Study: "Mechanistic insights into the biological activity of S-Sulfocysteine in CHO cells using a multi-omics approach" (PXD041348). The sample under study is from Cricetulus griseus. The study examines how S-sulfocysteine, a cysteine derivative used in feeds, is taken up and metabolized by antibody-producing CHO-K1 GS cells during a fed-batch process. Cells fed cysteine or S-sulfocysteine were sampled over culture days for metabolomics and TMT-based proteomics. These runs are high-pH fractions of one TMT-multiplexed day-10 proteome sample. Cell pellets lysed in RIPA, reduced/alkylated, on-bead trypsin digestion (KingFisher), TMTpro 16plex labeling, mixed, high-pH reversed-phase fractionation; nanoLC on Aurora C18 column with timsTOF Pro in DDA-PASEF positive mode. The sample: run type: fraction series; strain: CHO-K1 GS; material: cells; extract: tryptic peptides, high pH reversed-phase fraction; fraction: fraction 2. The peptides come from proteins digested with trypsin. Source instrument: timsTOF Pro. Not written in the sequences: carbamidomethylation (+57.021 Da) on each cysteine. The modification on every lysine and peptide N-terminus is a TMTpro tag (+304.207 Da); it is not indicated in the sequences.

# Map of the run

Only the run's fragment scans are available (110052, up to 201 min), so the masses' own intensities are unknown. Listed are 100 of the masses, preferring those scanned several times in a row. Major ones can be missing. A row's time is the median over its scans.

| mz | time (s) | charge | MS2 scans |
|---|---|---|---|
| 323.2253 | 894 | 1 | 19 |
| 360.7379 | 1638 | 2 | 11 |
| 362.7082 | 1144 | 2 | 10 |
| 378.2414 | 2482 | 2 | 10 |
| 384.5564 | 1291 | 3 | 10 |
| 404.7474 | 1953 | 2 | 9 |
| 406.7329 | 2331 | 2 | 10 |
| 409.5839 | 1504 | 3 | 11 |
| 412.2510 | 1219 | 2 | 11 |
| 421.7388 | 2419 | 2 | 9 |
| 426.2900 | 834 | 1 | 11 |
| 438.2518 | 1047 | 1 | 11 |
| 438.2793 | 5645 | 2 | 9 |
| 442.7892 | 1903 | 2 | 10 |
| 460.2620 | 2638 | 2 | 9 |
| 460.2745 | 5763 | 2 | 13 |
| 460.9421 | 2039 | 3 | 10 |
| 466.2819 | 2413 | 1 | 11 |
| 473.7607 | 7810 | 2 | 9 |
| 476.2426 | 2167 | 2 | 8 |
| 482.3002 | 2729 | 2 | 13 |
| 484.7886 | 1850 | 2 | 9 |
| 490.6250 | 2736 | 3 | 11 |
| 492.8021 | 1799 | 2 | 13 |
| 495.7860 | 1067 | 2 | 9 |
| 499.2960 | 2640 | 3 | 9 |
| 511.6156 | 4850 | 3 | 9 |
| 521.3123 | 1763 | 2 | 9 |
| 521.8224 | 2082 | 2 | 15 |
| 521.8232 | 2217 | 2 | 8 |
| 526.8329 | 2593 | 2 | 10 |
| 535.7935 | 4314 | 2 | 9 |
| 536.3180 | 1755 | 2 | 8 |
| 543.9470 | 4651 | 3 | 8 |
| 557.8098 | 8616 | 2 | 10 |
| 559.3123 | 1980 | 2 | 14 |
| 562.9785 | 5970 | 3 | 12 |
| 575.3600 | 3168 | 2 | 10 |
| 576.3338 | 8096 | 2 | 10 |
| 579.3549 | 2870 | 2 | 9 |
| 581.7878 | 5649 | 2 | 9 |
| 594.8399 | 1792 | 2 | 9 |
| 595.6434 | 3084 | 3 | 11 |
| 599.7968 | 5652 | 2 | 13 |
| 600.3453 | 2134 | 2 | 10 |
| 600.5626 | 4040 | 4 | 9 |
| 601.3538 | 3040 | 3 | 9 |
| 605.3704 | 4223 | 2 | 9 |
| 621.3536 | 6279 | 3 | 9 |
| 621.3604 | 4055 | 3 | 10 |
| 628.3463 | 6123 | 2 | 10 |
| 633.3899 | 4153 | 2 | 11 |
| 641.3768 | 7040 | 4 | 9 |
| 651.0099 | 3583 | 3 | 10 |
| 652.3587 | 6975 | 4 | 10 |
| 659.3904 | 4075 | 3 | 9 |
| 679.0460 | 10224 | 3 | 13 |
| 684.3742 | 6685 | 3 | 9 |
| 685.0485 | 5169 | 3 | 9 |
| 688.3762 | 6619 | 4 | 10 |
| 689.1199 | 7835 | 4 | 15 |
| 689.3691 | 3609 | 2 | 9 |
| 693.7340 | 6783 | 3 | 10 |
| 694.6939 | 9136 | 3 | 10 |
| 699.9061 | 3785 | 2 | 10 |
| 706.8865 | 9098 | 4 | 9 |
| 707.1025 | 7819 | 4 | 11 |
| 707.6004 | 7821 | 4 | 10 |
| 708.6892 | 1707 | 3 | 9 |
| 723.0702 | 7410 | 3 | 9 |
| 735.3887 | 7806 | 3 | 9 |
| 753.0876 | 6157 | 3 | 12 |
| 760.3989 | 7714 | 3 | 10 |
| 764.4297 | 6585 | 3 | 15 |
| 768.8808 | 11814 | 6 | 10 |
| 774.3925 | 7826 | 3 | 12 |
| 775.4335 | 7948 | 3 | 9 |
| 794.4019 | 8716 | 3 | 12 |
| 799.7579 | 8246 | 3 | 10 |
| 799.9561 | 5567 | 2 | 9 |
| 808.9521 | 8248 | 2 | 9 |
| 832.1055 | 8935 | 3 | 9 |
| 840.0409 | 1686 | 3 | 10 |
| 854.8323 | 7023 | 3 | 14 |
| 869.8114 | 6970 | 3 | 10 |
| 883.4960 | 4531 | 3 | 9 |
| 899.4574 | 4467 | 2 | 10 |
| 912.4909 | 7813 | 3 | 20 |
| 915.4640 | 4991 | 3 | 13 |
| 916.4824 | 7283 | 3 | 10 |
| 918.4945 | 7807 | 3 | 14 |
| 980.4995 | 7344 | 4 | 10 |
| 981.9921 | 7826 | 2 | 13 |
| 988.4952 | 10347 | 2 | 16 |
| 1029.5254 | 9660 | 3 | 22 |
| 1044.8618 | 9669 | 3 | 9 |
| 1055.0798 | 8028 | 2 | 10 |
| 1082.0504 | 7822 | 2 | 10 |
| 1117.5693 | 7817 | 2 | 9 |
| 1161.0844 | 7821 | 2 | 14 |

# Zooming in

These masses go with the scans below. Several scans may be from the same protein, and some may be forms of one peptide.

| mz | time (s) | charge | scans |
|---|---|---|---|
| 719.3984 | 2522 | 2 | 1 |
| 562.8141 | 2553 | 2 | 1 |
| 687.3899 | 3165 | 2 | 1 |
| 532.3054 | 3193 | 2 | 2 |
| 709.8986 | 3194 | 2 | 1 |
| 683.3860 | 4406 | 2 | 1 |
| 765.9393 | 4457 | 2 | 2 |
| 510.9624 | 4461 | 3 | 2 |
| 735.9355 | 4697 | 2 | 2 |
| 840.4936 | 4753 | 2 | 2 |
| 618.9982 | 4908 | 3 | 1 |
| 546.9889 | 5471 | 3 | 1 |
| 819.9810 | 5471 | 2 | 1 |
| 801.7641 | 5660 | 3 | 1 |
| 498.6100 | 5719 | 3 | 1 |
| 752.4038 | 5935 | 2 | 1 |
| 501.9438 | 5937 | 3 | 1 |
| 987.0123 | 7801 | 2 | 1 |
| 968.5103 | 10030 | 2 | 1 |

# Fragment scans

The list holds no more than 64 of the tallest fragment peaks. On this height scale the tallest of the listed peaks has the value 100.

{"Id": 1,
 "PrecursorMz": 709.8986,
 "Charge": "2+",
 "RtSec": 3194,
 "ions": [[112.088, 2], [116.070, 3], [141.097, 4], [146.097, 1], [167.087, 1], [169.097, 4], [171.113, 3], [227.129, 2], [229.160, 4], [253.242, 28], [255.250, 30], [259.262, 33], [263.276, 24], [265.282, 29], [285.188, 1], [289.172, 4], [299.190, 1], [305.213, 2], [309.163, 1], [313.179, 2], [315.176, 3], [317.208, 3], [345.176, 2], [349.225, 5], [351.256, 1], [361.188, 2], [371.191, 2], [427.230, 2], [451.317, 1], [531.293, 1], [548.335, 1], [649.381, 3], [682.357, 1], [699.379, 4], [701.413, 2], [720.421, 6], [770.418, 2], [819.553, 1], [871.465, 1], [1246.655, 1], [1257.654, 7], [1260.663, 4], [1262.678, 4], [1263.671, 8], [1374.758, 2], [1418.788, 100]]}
Plausible peptides:
  GSVTAPASPTAR | 90%
Assigned peaks: {"112.088": "immonium R-NH3", "305.213": "cleaved tag", "427.230": "y(4)-NH3", "531.293": "y(5)", "548.335": "b(3)", "649.381": "b(4)", "682.357": "y(7)-NH3", "699.379": "y(7)", "720.421": "b(5)", "770.418": "y(8)", "871.465": "y(9)", "1418.788": "precursor"}

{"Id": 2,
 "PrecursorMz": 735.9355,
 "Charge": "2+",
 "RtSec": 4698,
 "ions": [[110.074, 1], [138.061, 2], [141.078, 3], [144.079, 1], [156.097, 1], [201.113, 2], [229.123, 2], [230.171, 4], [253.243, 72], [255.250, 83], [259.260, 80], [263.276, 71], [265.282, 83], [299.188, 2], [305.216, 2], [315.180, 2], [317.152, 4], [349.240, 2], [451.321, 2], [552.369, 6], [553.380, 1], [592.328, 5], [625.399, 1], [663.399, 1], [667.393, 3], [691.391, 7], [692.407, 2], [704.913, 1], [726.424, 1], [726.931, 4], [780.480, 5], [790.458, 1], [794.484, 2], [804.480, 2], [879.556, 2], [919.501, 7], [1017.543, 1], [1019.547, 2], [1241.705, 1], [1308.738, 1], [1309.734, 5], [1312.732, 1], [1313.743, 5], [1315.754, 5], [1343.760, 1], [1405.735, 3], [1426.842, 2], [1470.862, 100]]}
Plausible peptides:
  TGEVLDTK | 90%
Assigned peaks: {"305.216": "cleaved tag", "451.321": "y(1)", "552.369": "y(2)", "592.328": "b(3)", "663.399": "a(4)", "667.393": "y(3)", "691.391": "b(4)", "726.931": "precursor-H2O++", "780.480": "y(4)", "804.480": "b(5)", "879.556": "y(5)", "919.501": "b(6)", "1470.862": "precursor"}

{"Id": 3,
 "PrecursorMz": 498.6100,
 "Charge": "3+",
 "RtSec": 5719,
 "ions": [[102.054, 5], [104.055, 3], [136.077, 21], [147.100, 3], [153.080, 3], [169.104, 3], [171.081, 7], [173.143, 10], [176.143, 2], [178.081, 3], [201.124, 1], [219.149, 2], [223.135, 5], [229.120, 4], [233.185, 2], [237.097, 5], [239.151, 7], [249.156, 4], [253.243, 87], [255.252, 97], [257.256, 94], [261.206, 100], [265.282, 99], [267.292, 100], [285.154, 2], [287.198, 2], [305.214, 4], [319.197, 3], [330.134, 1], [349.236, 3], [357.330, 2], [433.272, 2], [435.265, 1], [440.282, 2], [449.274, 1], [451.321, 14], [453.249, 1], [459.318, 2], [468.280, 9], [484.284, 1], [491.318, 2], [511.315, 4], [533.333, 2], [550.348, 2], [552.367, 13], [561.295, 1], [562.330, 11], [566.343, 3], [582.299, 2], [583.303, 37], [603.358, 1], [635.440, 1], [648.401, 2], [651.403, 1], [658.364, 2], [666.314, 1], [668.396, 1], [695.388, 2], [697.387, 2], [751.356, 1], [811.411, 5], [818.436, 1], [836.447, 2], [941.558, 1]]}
Plausible peptides:
  YDIDMTK | 90%
Assigned peaks: {"104.055": "immonium M", "136.077": "immonium Y", "305.214": "cleaved tag", "440.282": "a(1)", "451.321": "y(1)", "468.280": "b(1)", "552.367": "y(2)", "583.303": "b(2)", "668.396": "a(3)", "811.411": "b(4)"}

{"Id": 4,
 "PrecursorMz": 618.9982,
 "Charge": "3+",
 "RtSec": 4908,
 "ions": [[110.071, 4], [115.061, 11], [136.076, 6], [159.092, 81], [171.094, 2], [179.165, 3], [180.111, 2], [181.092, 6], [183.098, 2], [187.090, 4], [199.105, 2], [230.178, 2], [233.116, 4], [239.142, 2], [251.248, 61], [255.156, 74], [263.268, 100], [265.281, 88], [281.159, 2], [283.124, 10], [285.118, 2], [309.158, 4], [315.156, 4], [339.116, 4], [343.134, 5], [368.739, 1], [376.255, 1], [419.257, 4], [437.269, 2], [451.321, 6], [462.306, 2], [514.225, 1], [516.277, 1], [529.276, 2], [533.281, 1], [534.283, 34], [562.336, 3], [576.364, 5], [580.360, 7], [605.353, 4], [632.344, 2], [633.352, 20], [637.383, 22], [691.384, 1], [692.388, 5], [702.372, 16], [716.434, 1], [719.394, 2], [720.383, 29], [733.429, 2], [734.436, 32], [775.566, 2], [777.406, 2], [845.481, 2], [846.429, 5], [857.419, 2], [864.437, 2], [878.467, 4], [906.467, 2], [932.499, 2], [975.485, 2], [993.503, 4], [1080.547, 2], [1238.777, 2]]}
Plausible peptides:
  NDVSWSQPGEK | 99%
Assigned peaks: {"159.092": "immonium W", "419.257": "b(1)", "451.321": "y(1)", "516.277": "b(2)-H2O", "534.283": "b(2)", "580.360": "y(2)", "605.353": "a(3)", "633.352": "b(3)", "637.383": "y(3)", "692.388": "a(4)", "702.372": "b(4)-H2O", "720.383": "b(4)", "734.436": "y(4)", "878.467": "a(5)", "906.467": "b(5)", "932.499": "y(6)-NH3", "975.485": "b(6)-H2O", "993.503": "b(6)"}

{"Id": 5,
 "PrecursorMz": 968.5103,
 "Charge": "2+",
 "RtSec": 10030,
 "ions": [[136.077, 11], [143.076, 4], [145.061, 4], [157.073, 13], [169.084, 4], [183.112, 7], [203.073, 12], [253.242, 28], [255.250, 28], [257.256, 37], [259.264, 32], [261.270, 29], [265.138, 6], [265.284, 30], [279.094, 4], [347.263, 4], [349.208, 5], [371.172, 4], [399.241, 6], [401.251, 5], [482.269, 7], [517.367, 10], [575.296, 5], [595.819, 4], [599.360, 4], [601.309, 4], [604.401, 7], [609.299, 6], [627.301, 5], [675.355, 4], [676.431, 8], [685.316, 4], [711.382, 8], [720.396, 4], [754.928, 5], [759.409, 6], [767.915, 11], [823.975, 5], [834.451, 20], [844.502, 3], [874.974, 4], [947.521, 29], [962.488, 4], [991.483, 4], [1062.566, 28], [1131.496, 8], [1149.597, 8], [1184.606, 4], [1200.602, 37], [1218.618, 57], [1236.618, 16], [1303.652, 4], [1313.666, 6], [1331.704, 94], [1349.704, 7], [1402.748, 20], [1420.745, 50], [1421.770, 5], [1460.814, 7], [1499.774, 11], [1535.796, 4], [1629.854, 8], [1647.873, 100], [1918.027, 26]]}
Plausible peptides:
  LVSDDLDSSLANLVGN | 99%
Assigned peaks: {"517.367": "b(2)", "604.401": "b(3)", "834.451": "b(5)", "947.521": "b(6)", "1062.566": "b(7)", "1149.597": "b(8)", "1218.618": "b(9)-H2O", "1236.618": "b(9)", "1331.704": "b(10)-H2O", "1349.704": "b(10)", "1402.748": "b(11)-H2O", "1420.745": "b(11)", "1629.854": "b(13)-H2O", "1647.873": "b(13)"}

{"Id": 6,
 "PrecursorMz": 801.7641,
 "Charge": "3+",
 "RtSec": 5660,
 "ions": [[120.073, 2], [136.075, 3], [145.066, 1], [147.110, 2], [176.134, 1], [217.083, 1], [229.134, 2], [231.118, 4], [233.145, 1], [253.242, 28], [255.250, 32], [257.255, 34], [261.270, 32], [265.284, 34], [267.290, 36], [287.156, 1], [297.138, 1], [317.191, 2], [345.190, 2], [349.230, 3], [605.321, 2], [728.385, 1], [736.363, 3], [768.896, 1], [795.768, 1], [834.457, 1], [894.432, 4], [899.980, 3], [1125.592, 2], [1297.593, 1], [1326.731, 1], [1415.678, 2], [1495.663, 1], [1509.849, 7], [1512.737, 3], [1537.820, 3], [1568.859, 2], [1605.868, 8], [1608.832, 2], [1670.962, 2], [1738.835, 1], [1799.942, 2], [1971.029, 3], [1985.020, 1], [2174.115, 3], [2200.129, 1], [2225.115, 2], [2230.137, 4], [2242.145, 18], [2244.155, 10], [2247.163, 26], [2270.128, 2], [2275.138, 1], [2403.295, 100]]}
Plausible peptides:
  QGDMVLEKPYSEATAR | 90%
Assigned peaks: {"136.075": "immonium Y", "229.134": "y(2)-NH3", "605.321": "b(3)", "728.385": "y(10)++", "736.363": "b(4)", "795.768": "precursor-H2O+++", "834.457": "y(12)++", "894.432": "y(8)", "899.980": "y(13)++", "1326.731": "y(9)", "1509.849": "b(8)", "1568.859": "y(11)", "1971.029": "y(15)", "2403.295": "precursor"}

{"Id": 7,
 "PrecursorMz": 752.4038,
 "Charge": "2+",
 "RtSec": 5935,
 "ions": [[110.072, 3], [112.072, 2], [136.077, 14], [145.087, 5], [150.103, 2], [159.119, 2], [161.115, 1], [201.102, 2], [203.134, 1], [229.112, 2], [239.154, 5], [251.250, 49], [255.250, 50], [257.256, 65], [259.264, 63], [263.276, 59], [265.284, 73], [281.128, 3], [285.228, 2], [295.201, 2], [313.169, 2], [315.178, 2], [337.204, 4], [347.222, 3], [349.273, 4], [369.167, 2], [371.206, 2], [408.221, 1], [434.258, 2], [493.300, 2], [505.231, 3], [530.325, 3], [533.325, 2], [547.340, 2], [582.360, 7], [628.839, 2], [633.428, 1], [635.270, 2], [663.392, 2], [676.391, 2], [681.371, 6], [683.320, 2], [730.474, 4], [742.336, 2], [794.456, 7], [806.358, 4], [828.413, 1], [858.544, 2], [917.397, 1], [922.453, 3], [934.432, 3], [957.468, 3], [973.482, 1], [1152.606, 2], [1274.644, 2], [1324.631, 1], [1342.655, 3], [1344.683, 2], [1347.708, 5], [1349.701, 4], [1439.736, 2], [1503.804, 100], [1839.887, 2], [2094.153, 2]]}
Plausible peptides:
  ELEMDMK | 90%
Assigned peaks: {"434.258": "b(1)", "547.340": "b(2)", "582.360": "y(2)", "676.391": "b(3)", "828.413": "y(4)", "922.453": "b(5)", "957.468": "y(5)", "1503.804": "precursor"}

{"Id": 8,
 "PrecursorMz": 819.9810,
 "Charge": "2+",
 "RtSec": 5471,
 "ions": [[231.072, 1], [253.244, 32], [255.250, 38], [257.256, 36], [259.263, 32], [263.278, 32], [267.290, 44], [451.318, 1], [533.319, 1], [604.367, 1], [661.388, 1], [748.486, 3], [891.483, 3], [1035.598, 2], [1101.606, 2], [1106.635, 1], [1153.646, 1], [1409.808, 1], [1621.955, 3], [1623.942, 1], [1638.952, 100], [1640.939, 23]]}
Plausible peptides:
  LDAGTEPISK | 90%
Assigned peaks: {"451.318": "y(1)", "533.319": "b(2)", "604.367": "b(3)", "661.388": "b(4)", "748.486": "y(4)", "891.483": "b(6)", "1035.598": "y(7)", "1101.606": "b(8)", "1106.635": "y(8)", "1638.952": "precursor"}

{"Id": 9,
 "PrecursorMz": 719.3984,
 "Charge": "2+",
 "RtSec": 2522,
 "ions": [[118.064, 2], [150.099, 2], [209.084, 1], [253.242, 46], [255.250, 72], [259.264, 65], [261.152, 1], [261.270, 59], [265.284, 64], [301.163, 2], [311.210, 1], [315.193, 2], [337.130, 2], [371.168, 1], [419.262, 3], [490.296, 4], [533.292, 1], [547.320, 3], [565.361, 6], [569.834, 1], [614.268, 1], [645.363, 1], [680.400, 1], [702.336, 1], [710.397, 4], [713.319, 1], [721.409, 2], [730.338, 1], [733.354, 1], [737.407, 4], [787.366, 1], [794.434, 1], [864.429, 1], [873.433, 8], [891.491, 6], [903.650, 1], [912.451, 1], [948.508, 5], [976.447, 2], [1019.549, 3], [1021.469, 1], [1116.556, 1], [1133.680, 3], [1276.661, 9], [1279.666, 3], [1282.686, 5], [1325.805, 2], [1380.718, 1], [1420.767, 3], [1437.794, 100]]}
Plausible peptides:
  NAGPGGDGGK | 90%
Assigned peaks: {"419.262": "b(1)", "490.296": "b(2)", "547.320": "b(3)", "565.361": "y(3)", "680.400": "y(4)", "710.397": "precursor-H2O++", "737.407": "y(5)", "794.434": "y(6)", "873.433": "b(7)", "891.491": "y(7)", "912.451": "b(8)-H2O", "948.508": "y(8)", "1019.549": "y(9)", "1437.794": "precursor"}

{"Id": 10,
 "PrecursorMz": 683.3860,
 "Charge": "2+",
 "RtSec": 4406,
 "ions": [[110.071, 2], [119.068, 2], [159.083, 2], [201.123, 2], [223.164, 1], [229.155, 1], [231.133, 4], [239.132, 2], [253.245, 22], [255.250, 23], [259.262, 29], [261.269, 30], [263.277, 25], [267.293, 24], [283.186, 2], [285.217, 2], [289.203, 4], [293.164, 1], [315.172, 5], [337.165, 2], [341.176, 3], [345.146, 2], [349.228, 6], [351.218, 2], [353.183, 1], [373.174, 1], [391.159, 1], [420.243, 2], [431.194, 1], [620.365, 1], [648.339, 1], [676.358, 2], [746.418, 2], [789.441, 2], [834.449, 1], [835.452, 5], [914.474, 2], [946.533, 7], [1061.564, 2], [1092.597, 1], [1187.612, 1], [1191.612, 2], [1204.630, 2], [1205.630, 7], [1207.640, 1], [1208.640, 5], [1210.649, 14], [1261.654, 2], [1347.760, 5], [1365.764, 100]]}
Plausible peptides:
  DLSSGAVSAVR | 90%
Assigned peaks: {"420.243": "b(1)", "620.365": "b(3)", "746.418": "y(8)", "835.452": "b(6)", "946.533": "y(10)", "1092.597": "b(9)", "1365.764": "precursor"}

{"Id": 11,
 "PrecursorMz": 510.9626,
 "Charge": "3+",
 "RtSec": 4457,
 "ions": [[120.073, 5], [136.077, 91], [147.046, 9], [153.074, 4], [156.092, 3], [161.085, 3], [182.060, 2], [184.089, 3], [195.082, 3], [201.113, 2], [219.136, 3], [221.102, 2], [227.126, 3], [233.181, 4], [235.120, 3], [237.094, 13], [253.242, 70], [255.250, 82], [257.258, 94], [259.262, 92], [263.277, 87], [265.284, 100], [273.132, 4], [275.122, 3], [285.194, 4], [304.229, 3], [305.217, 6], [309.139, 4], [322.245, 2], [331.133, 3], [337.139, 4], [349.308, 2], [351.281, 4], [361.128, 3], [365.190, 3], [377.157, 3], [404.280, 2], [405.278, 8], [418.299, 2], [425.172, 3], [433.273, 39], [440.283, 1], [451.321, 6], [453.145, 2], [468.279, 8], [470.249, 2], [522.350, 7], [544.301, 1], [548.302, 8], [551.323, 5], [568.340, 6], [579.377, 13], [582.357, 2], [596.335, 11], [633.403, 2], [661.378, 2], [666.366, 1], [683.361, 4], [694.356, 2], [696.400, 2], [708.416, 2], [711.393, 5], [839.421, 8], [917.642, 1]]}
Plausible peptides:
  QYQDLGAK | 99%
Assigned peaks: {"136.077": "immonium Y", "405.278": "a(1)", "433.273": "b(1)", "451.321": "y(1)", "468.279": "y(6)++", "522.350": "y(2)", "568.340": "a(2)", "579.377": "y(3)", "596.335": "b(2)", "696.400": "a(3)", "839.421": "b(4)"}

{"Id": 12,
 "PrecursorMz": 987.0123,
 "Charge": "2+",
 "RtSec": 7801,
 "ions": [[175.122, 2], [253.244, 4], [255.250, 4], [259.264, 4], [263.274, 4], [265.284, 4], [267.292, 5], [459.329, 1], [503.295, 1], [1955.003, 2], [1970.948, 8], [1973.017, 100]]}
Plausible peptides:
  TVESEAASYLDQISR | 60%
Assigned peaks: {"175.122": "y(1)", "503.295": "y(4)", "1973.017": "precursor"}

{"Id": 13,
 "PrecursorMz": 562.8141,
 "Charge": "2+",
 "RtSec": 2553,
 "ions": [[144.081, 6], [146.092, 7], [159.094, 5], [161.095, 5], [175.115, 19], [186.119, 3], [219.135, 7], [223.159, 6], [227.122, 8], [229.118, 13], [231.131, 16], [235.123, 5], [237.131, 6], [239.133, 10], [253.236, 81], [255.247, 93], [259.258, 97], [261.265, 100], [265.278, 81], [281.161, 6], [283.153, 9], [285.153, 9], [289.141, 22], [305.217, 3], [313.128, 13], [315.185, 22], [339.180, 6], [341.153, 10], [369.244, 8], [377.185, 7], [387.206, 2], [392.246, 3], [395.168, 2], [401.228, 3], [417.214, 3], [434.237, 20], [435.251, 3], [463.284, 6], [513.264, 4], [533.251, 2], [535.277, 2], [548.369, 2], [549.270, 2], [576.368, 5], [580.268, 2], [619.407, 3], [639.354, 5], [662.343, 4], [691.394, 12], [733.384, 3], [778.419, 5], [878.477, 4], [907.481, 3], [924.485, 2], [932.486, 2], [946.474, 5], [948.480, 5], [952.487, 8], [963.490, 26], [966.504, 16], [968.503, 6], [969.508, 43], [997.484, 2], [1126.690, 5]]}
Plausible peptides:
  SALDSTAR | 90%
Assigned peaks: {"305.217": "cleaved tag", "392.246": "b(1)", "417.214": "y(4)-NH3", "434.237": "y(4)", "463.284": "b(2)", "548.369": "a(3)", "576.368": "b(3)", "662.343": "y(6)", "691.394": "b(4)", "733.384": "y(7)", "778.419": "b(5)"}

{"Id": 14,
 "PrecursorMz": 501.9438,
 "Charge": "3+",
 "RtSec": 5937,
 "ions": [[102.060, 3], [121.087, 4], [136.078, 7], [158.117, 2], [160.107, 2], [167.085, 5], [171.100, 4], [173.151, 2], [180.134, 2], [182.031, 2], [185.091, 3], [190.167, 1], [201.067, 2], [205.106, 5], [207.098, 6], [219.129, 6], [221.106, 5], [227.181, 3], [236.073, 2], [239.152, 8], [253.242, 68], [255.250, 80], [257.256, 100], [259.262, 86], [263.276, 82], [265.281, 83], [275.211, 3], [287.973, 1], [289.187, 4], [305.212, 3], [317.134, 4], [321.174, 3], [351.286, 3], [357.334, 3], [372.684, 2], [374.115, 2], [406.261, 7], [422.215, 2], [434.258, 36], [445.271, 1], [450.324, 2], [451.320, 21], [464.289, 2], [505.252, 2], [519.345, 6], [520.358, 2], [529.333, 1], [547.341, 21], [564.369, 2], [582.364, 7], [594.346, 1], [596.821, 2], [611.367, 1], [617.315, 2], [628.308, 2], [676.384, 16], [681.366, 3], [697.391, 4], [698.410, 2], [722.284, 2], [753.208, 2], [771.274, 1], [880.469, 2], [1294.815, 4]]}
Same neutral mass as scan 7, in a different charge state and at about the same time. Shared peaks include that scan's b(1), b(2), b(3) and y(2).
Plausible peptides:
  ELEMDMK | 90%
Assigned peaks: {"305.212": "cleaved tag", "406.261": "a(1)", "434.258": "b(1)", "451.320": "y(1)", "519.345": "a(2)", "529.333": "b(2)-H2O", "547.341": "b(2)", "582.364": "y(2)", "676.384": "b(3)", "697.391": "y(3)"}

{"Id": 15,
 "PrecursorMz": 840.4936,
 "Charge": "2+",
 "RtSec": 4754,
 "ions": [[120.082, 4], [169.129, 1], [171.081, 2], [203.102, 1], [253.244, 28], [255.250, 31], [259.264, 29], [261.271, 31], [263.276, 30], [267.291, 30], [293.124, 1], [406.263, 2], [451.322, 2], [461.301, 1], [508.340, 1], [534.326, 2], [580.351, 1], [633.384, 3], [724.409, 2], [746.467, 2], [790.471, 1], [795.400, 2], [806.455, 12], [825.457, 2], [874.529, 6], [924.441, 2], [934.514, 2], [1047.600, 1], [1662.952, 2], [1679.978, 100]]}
Plausible peptides:
  TQVLQPEEK | 90%
Assigned peaks: {"406.263": "b(1)", "451.322": "y(1)", "534.326": "b(2)", "580.351": "y(2)", "633.384": "b(3)", "746.467": "b(4)", "806.455": "y(4)", "874.529": "b(5)", "934.514": "y(5)", "1047.600": "y(6)", "1679.978": "precursor"}

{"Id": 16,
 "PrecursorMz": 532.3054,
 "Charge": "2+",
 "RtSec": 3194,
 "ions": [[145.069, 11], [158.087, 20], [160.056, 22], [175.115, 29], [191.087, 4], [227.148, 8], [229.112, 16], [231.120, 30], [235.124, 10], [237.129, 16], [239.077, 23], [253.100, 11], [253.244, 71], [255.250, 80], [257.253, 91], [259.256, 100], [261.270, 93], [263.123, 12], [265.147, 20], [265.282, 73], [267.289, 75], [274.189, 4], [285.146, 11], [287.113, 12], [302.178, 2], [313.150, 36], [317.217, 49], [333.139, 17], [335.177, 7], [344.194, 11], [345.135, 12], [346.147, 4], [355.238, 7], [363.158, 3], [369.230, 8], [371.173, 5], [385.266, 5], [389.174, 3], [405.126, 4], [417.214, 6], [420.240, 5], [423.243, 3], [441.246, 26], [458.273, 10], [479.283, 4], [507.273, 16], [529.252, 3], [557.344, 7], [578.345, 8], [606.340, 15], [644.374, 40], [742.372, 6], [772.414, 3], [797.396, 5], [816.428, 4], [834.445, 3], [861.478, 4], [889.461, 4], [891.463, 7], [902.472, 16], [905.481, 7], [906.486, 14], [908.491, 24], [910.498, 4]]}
Plausible peptides:
  DSVPSVR | 90%
Assigned peaks: {"274.189": "y(2)", "344.194": "y(3)-NH3", "420.240": "b(1)", "441.246": "y(4)-NH3", "458.273": "y(4)", "479.283": "a(2)", "507.273": "b(2)", "557.344": "y(5)", "578.345": "a(3)", "606.340": "b(3)", "644.374": "y(6)", "772.414": "b(5)-H2O"}

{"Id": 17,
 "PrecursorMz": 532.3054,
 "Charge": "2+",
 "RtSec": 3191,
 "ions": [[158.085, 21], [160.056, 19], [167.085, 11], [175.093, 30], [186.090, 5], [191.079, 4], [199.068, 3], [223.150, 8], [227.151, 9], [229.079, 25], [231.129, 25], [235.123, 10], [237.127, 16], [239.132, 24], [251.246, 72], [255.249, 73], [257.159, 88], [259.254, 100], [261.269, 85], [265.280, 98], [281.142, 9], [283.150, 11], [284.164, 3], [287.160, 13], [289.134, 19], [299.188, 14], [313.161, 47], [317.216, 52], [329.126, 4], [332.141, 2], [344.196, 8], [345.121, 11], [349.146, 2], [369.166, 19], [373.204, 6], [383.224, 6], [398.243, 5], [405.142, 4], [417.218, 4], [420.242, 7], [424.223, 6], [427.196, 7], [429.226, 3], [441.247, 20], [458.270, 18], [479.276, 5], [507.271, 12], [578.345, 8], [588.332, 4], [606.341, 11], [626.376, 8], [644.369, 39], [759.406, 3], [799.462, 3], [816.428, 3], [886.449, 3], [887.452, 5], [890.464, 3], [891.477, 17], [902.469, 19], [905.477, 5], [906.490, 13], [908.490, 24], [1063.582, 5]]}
Same precursor as scan 16 and at about the same time. Shared peaks include that scan's b(1), b(2), b(3), y(4) and y(6).
Plausible peptides:
  DSVPSVR | 80%
Assigned peaks: {"257.159": "y(2)-NH3", "420.242": "b(1)", "441.247": "y(4)-NH3", "458.270": "y(4)", "479.276": "a(2)", "507.271": "b(2)", "578.345": "a(3)", "588.332": "b(3)-H2O", "606.341": "b(3)", "644.369": "y(6)"}

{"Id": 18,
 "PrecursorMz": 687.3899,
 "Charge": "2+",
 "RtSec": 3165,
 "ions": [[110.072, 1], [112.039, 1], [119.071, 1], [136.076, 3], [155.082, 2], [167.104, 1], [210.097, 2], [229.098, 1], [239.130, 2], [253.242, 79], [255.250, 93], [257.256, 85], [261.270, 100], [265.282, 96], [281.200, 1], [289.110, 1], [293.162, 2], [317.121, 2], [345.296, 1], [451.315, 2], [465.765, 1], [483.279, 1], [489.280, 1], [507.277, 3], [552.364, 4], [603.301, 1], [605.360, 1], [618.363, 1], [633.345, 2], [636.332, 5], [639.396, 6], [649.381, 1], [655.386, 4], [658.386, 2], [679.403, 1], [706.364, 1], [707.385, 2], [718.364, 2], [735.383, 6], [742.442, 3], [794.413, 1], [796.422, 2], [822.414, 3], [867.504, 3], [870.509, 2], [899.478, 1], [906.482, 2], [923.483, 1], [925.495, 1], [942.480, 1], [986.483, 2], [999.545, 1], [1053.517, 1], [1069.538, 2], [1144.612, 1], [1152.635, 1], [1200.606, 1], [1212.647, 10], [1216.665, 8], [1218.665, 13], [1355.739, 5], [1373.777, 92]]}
Plausible peptides: unidentified

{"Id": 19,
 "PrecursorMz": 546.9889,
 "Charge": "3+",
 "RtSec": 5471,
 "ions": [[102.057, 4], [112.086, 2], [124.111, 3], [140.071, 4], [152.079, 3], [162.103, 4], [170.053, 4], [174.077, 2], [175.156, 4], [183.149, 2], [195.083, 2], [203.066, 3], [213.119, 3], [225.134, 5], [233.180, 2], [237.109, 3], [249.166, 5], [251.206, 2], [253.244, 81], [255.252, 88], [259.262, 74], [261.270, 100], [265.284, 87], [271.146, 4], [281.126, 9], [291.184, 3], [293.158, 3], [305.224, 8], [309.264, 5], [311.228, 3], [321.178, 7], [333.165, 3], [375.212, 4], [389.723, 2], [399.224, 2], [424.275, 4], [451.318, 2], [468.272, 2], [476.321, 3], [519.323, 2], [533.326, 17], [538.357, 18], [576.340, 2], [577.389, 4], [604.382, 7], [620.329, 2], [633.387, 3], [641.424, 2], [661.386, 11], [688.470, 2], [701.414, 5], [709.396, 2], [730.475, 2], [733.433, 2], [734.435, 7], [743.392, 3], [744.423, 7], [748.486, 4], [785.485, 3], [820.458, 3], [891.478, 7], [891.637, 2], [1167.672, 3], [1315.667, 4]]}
Same neutral mass as scan 8, at another charge and at about the same time. Shared peaks include scan 8's b(2), b(4), b(6), y(1) and y(4).
Plausible peptides:
  LDAGTEPISK | 90%
Assigned peaks: {"451.318": "y(1)", "533.326": "b(2)", "538.357": "y(2)", "633.387": "a(4)", "661.386": "b(4)", "730.475": "y(4)-H2O", "744.423": "b(5)-H2O", "748.486": "y(4)", "891.478": "b(6)"}

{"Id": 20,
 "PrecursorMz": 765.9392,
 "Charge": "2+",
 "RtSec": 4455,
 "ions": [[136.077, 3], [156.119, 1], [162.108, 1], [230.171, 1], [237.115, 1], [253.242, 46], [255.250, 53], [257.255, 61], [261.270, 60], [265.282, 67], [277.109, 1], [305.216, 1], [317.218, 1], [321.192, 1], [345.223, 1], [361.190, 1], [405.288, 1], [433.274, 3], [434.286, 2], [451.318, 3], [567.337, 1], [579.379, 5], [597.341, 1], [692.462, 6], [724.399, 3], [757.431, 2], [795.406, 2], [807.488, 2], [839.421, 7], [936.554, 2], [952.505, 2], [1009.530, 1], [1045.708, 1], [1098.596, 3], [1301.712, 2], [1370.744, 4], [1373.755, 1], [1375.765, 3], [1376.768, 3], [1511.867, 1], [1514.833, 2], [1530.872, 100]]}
Same neutral mass as scan 11, in a different charge state and at about the same time. Recurring here: scan 11's b(1), b(4), y(1) and y(3).
Plausible peptides:
  QYQDLGAK | 90%
Assigned peaks: {"136.077": "immonium Y", "305.216": "cleaved tag", "433.274": "b(1)", "434.286": "y(1)-NH3", "451.318": "y(1)", "579.379": "y(3)", "692.462": "y(4)", "724.399": "b(3)", "757.431": "precursor-NH3++", "807.488": "y(5)", "839.421": "b(4)", "952.505": "b(5)", "1009.530": "b(6)", "1098.596": "y(7)", "1530.872": "precursor"}

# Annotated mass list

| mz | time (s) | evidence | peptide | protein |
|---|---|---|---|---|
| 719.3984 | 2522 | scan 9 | NAGPGGDGGK | a variant or close relative of Afg3l2 |
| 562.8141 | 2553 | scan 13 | SALDSTAR | Fam3c |
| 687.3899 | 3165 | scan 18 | not assigned | - |
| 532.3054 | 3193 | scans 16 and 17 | DSVPSVR | Asrgl1 |
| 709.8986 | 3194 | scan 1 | GSVTAPASPTAR | Asrgl1 |
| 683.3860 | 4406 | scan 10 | DLSSGAVSAVR | Asrgl1 |
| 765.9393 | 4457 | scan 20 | QYQDLGAK | Afg3l2 |
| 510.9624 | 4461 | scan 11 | QYQDLGAK | Afg3l2 |
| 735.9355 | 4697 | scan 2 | TGEVLDTK | Fam3c |
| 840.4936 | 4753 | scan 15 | TQVLQPEEK | Afg3l2 |
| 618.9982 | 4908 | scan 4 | NDVSWSQPGEK | Picalm |
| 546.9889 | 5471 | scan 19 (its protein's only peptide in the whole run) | LDAGTEPISK | tRNA methyltransferase 10 homolog A (A0A8C2MNM6) (rests on one peptide) |
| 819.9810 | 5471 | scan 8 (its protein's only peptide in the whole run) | LDAGTEPISK | tRNA methyltransferase 10 homolog A (A0A8C2MNM6) (rests on one peptide) |
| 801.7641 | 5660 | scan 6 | QGDMVLEKPYSEATAR | Afg3l2 |
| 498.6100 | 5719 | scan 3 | YDIDMTK | Ndufs8 |
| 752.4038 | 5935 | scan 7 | ELEMDMK | Ndufs8 |
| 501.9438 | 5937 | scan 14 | ELEMDMK | Ndufs8 |
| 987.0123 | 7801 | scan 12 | TVESEAASYLDQISR (uncertain) | Psme3, if the peptide is right |
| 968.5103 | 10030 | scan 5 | LVSDDLDSSLANLVGN | Picalm |

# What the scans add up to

- Scans 1, 10 and 16: 3 peptides of Isoaspartyl peptidase/L-asparaginase (Asrgl1, A0A9J7JDP9). These scans cover residues 8-26 and 116-126 of its 389 residues. Scan 17 may belong here too.
- Scans 2 and 13: 2 peptides of FAM3 metabolism regulating signaling molecule C (Fam3c, G3IDN7). These scans cover residues 42-49 and 113-120 of its 227 residues.
- Scans 3, 7 and 14: 2 peptides of NADH dehydrogenase [ubiquinone] iron-sulfur protein 8, mitochondrial (Ndufs8, A0A8C2N4P9). These scans cover residues 43-49 and 143-149 of its 210 residues.
- Scans 4 and 5: 2 peptides of Phosphatidylinositol-binding clathrin assembly protein (Picalm, A0A061IGN0). These scans cover residues 535-550 and 560-570 of its 686 residues.
- Scans 6, 9, 11, 15 and 20: 4 peptides of AFG3-like protein 2 isoform X2 (Afg3l2, A0A9J7JHN4) or of its close relatives.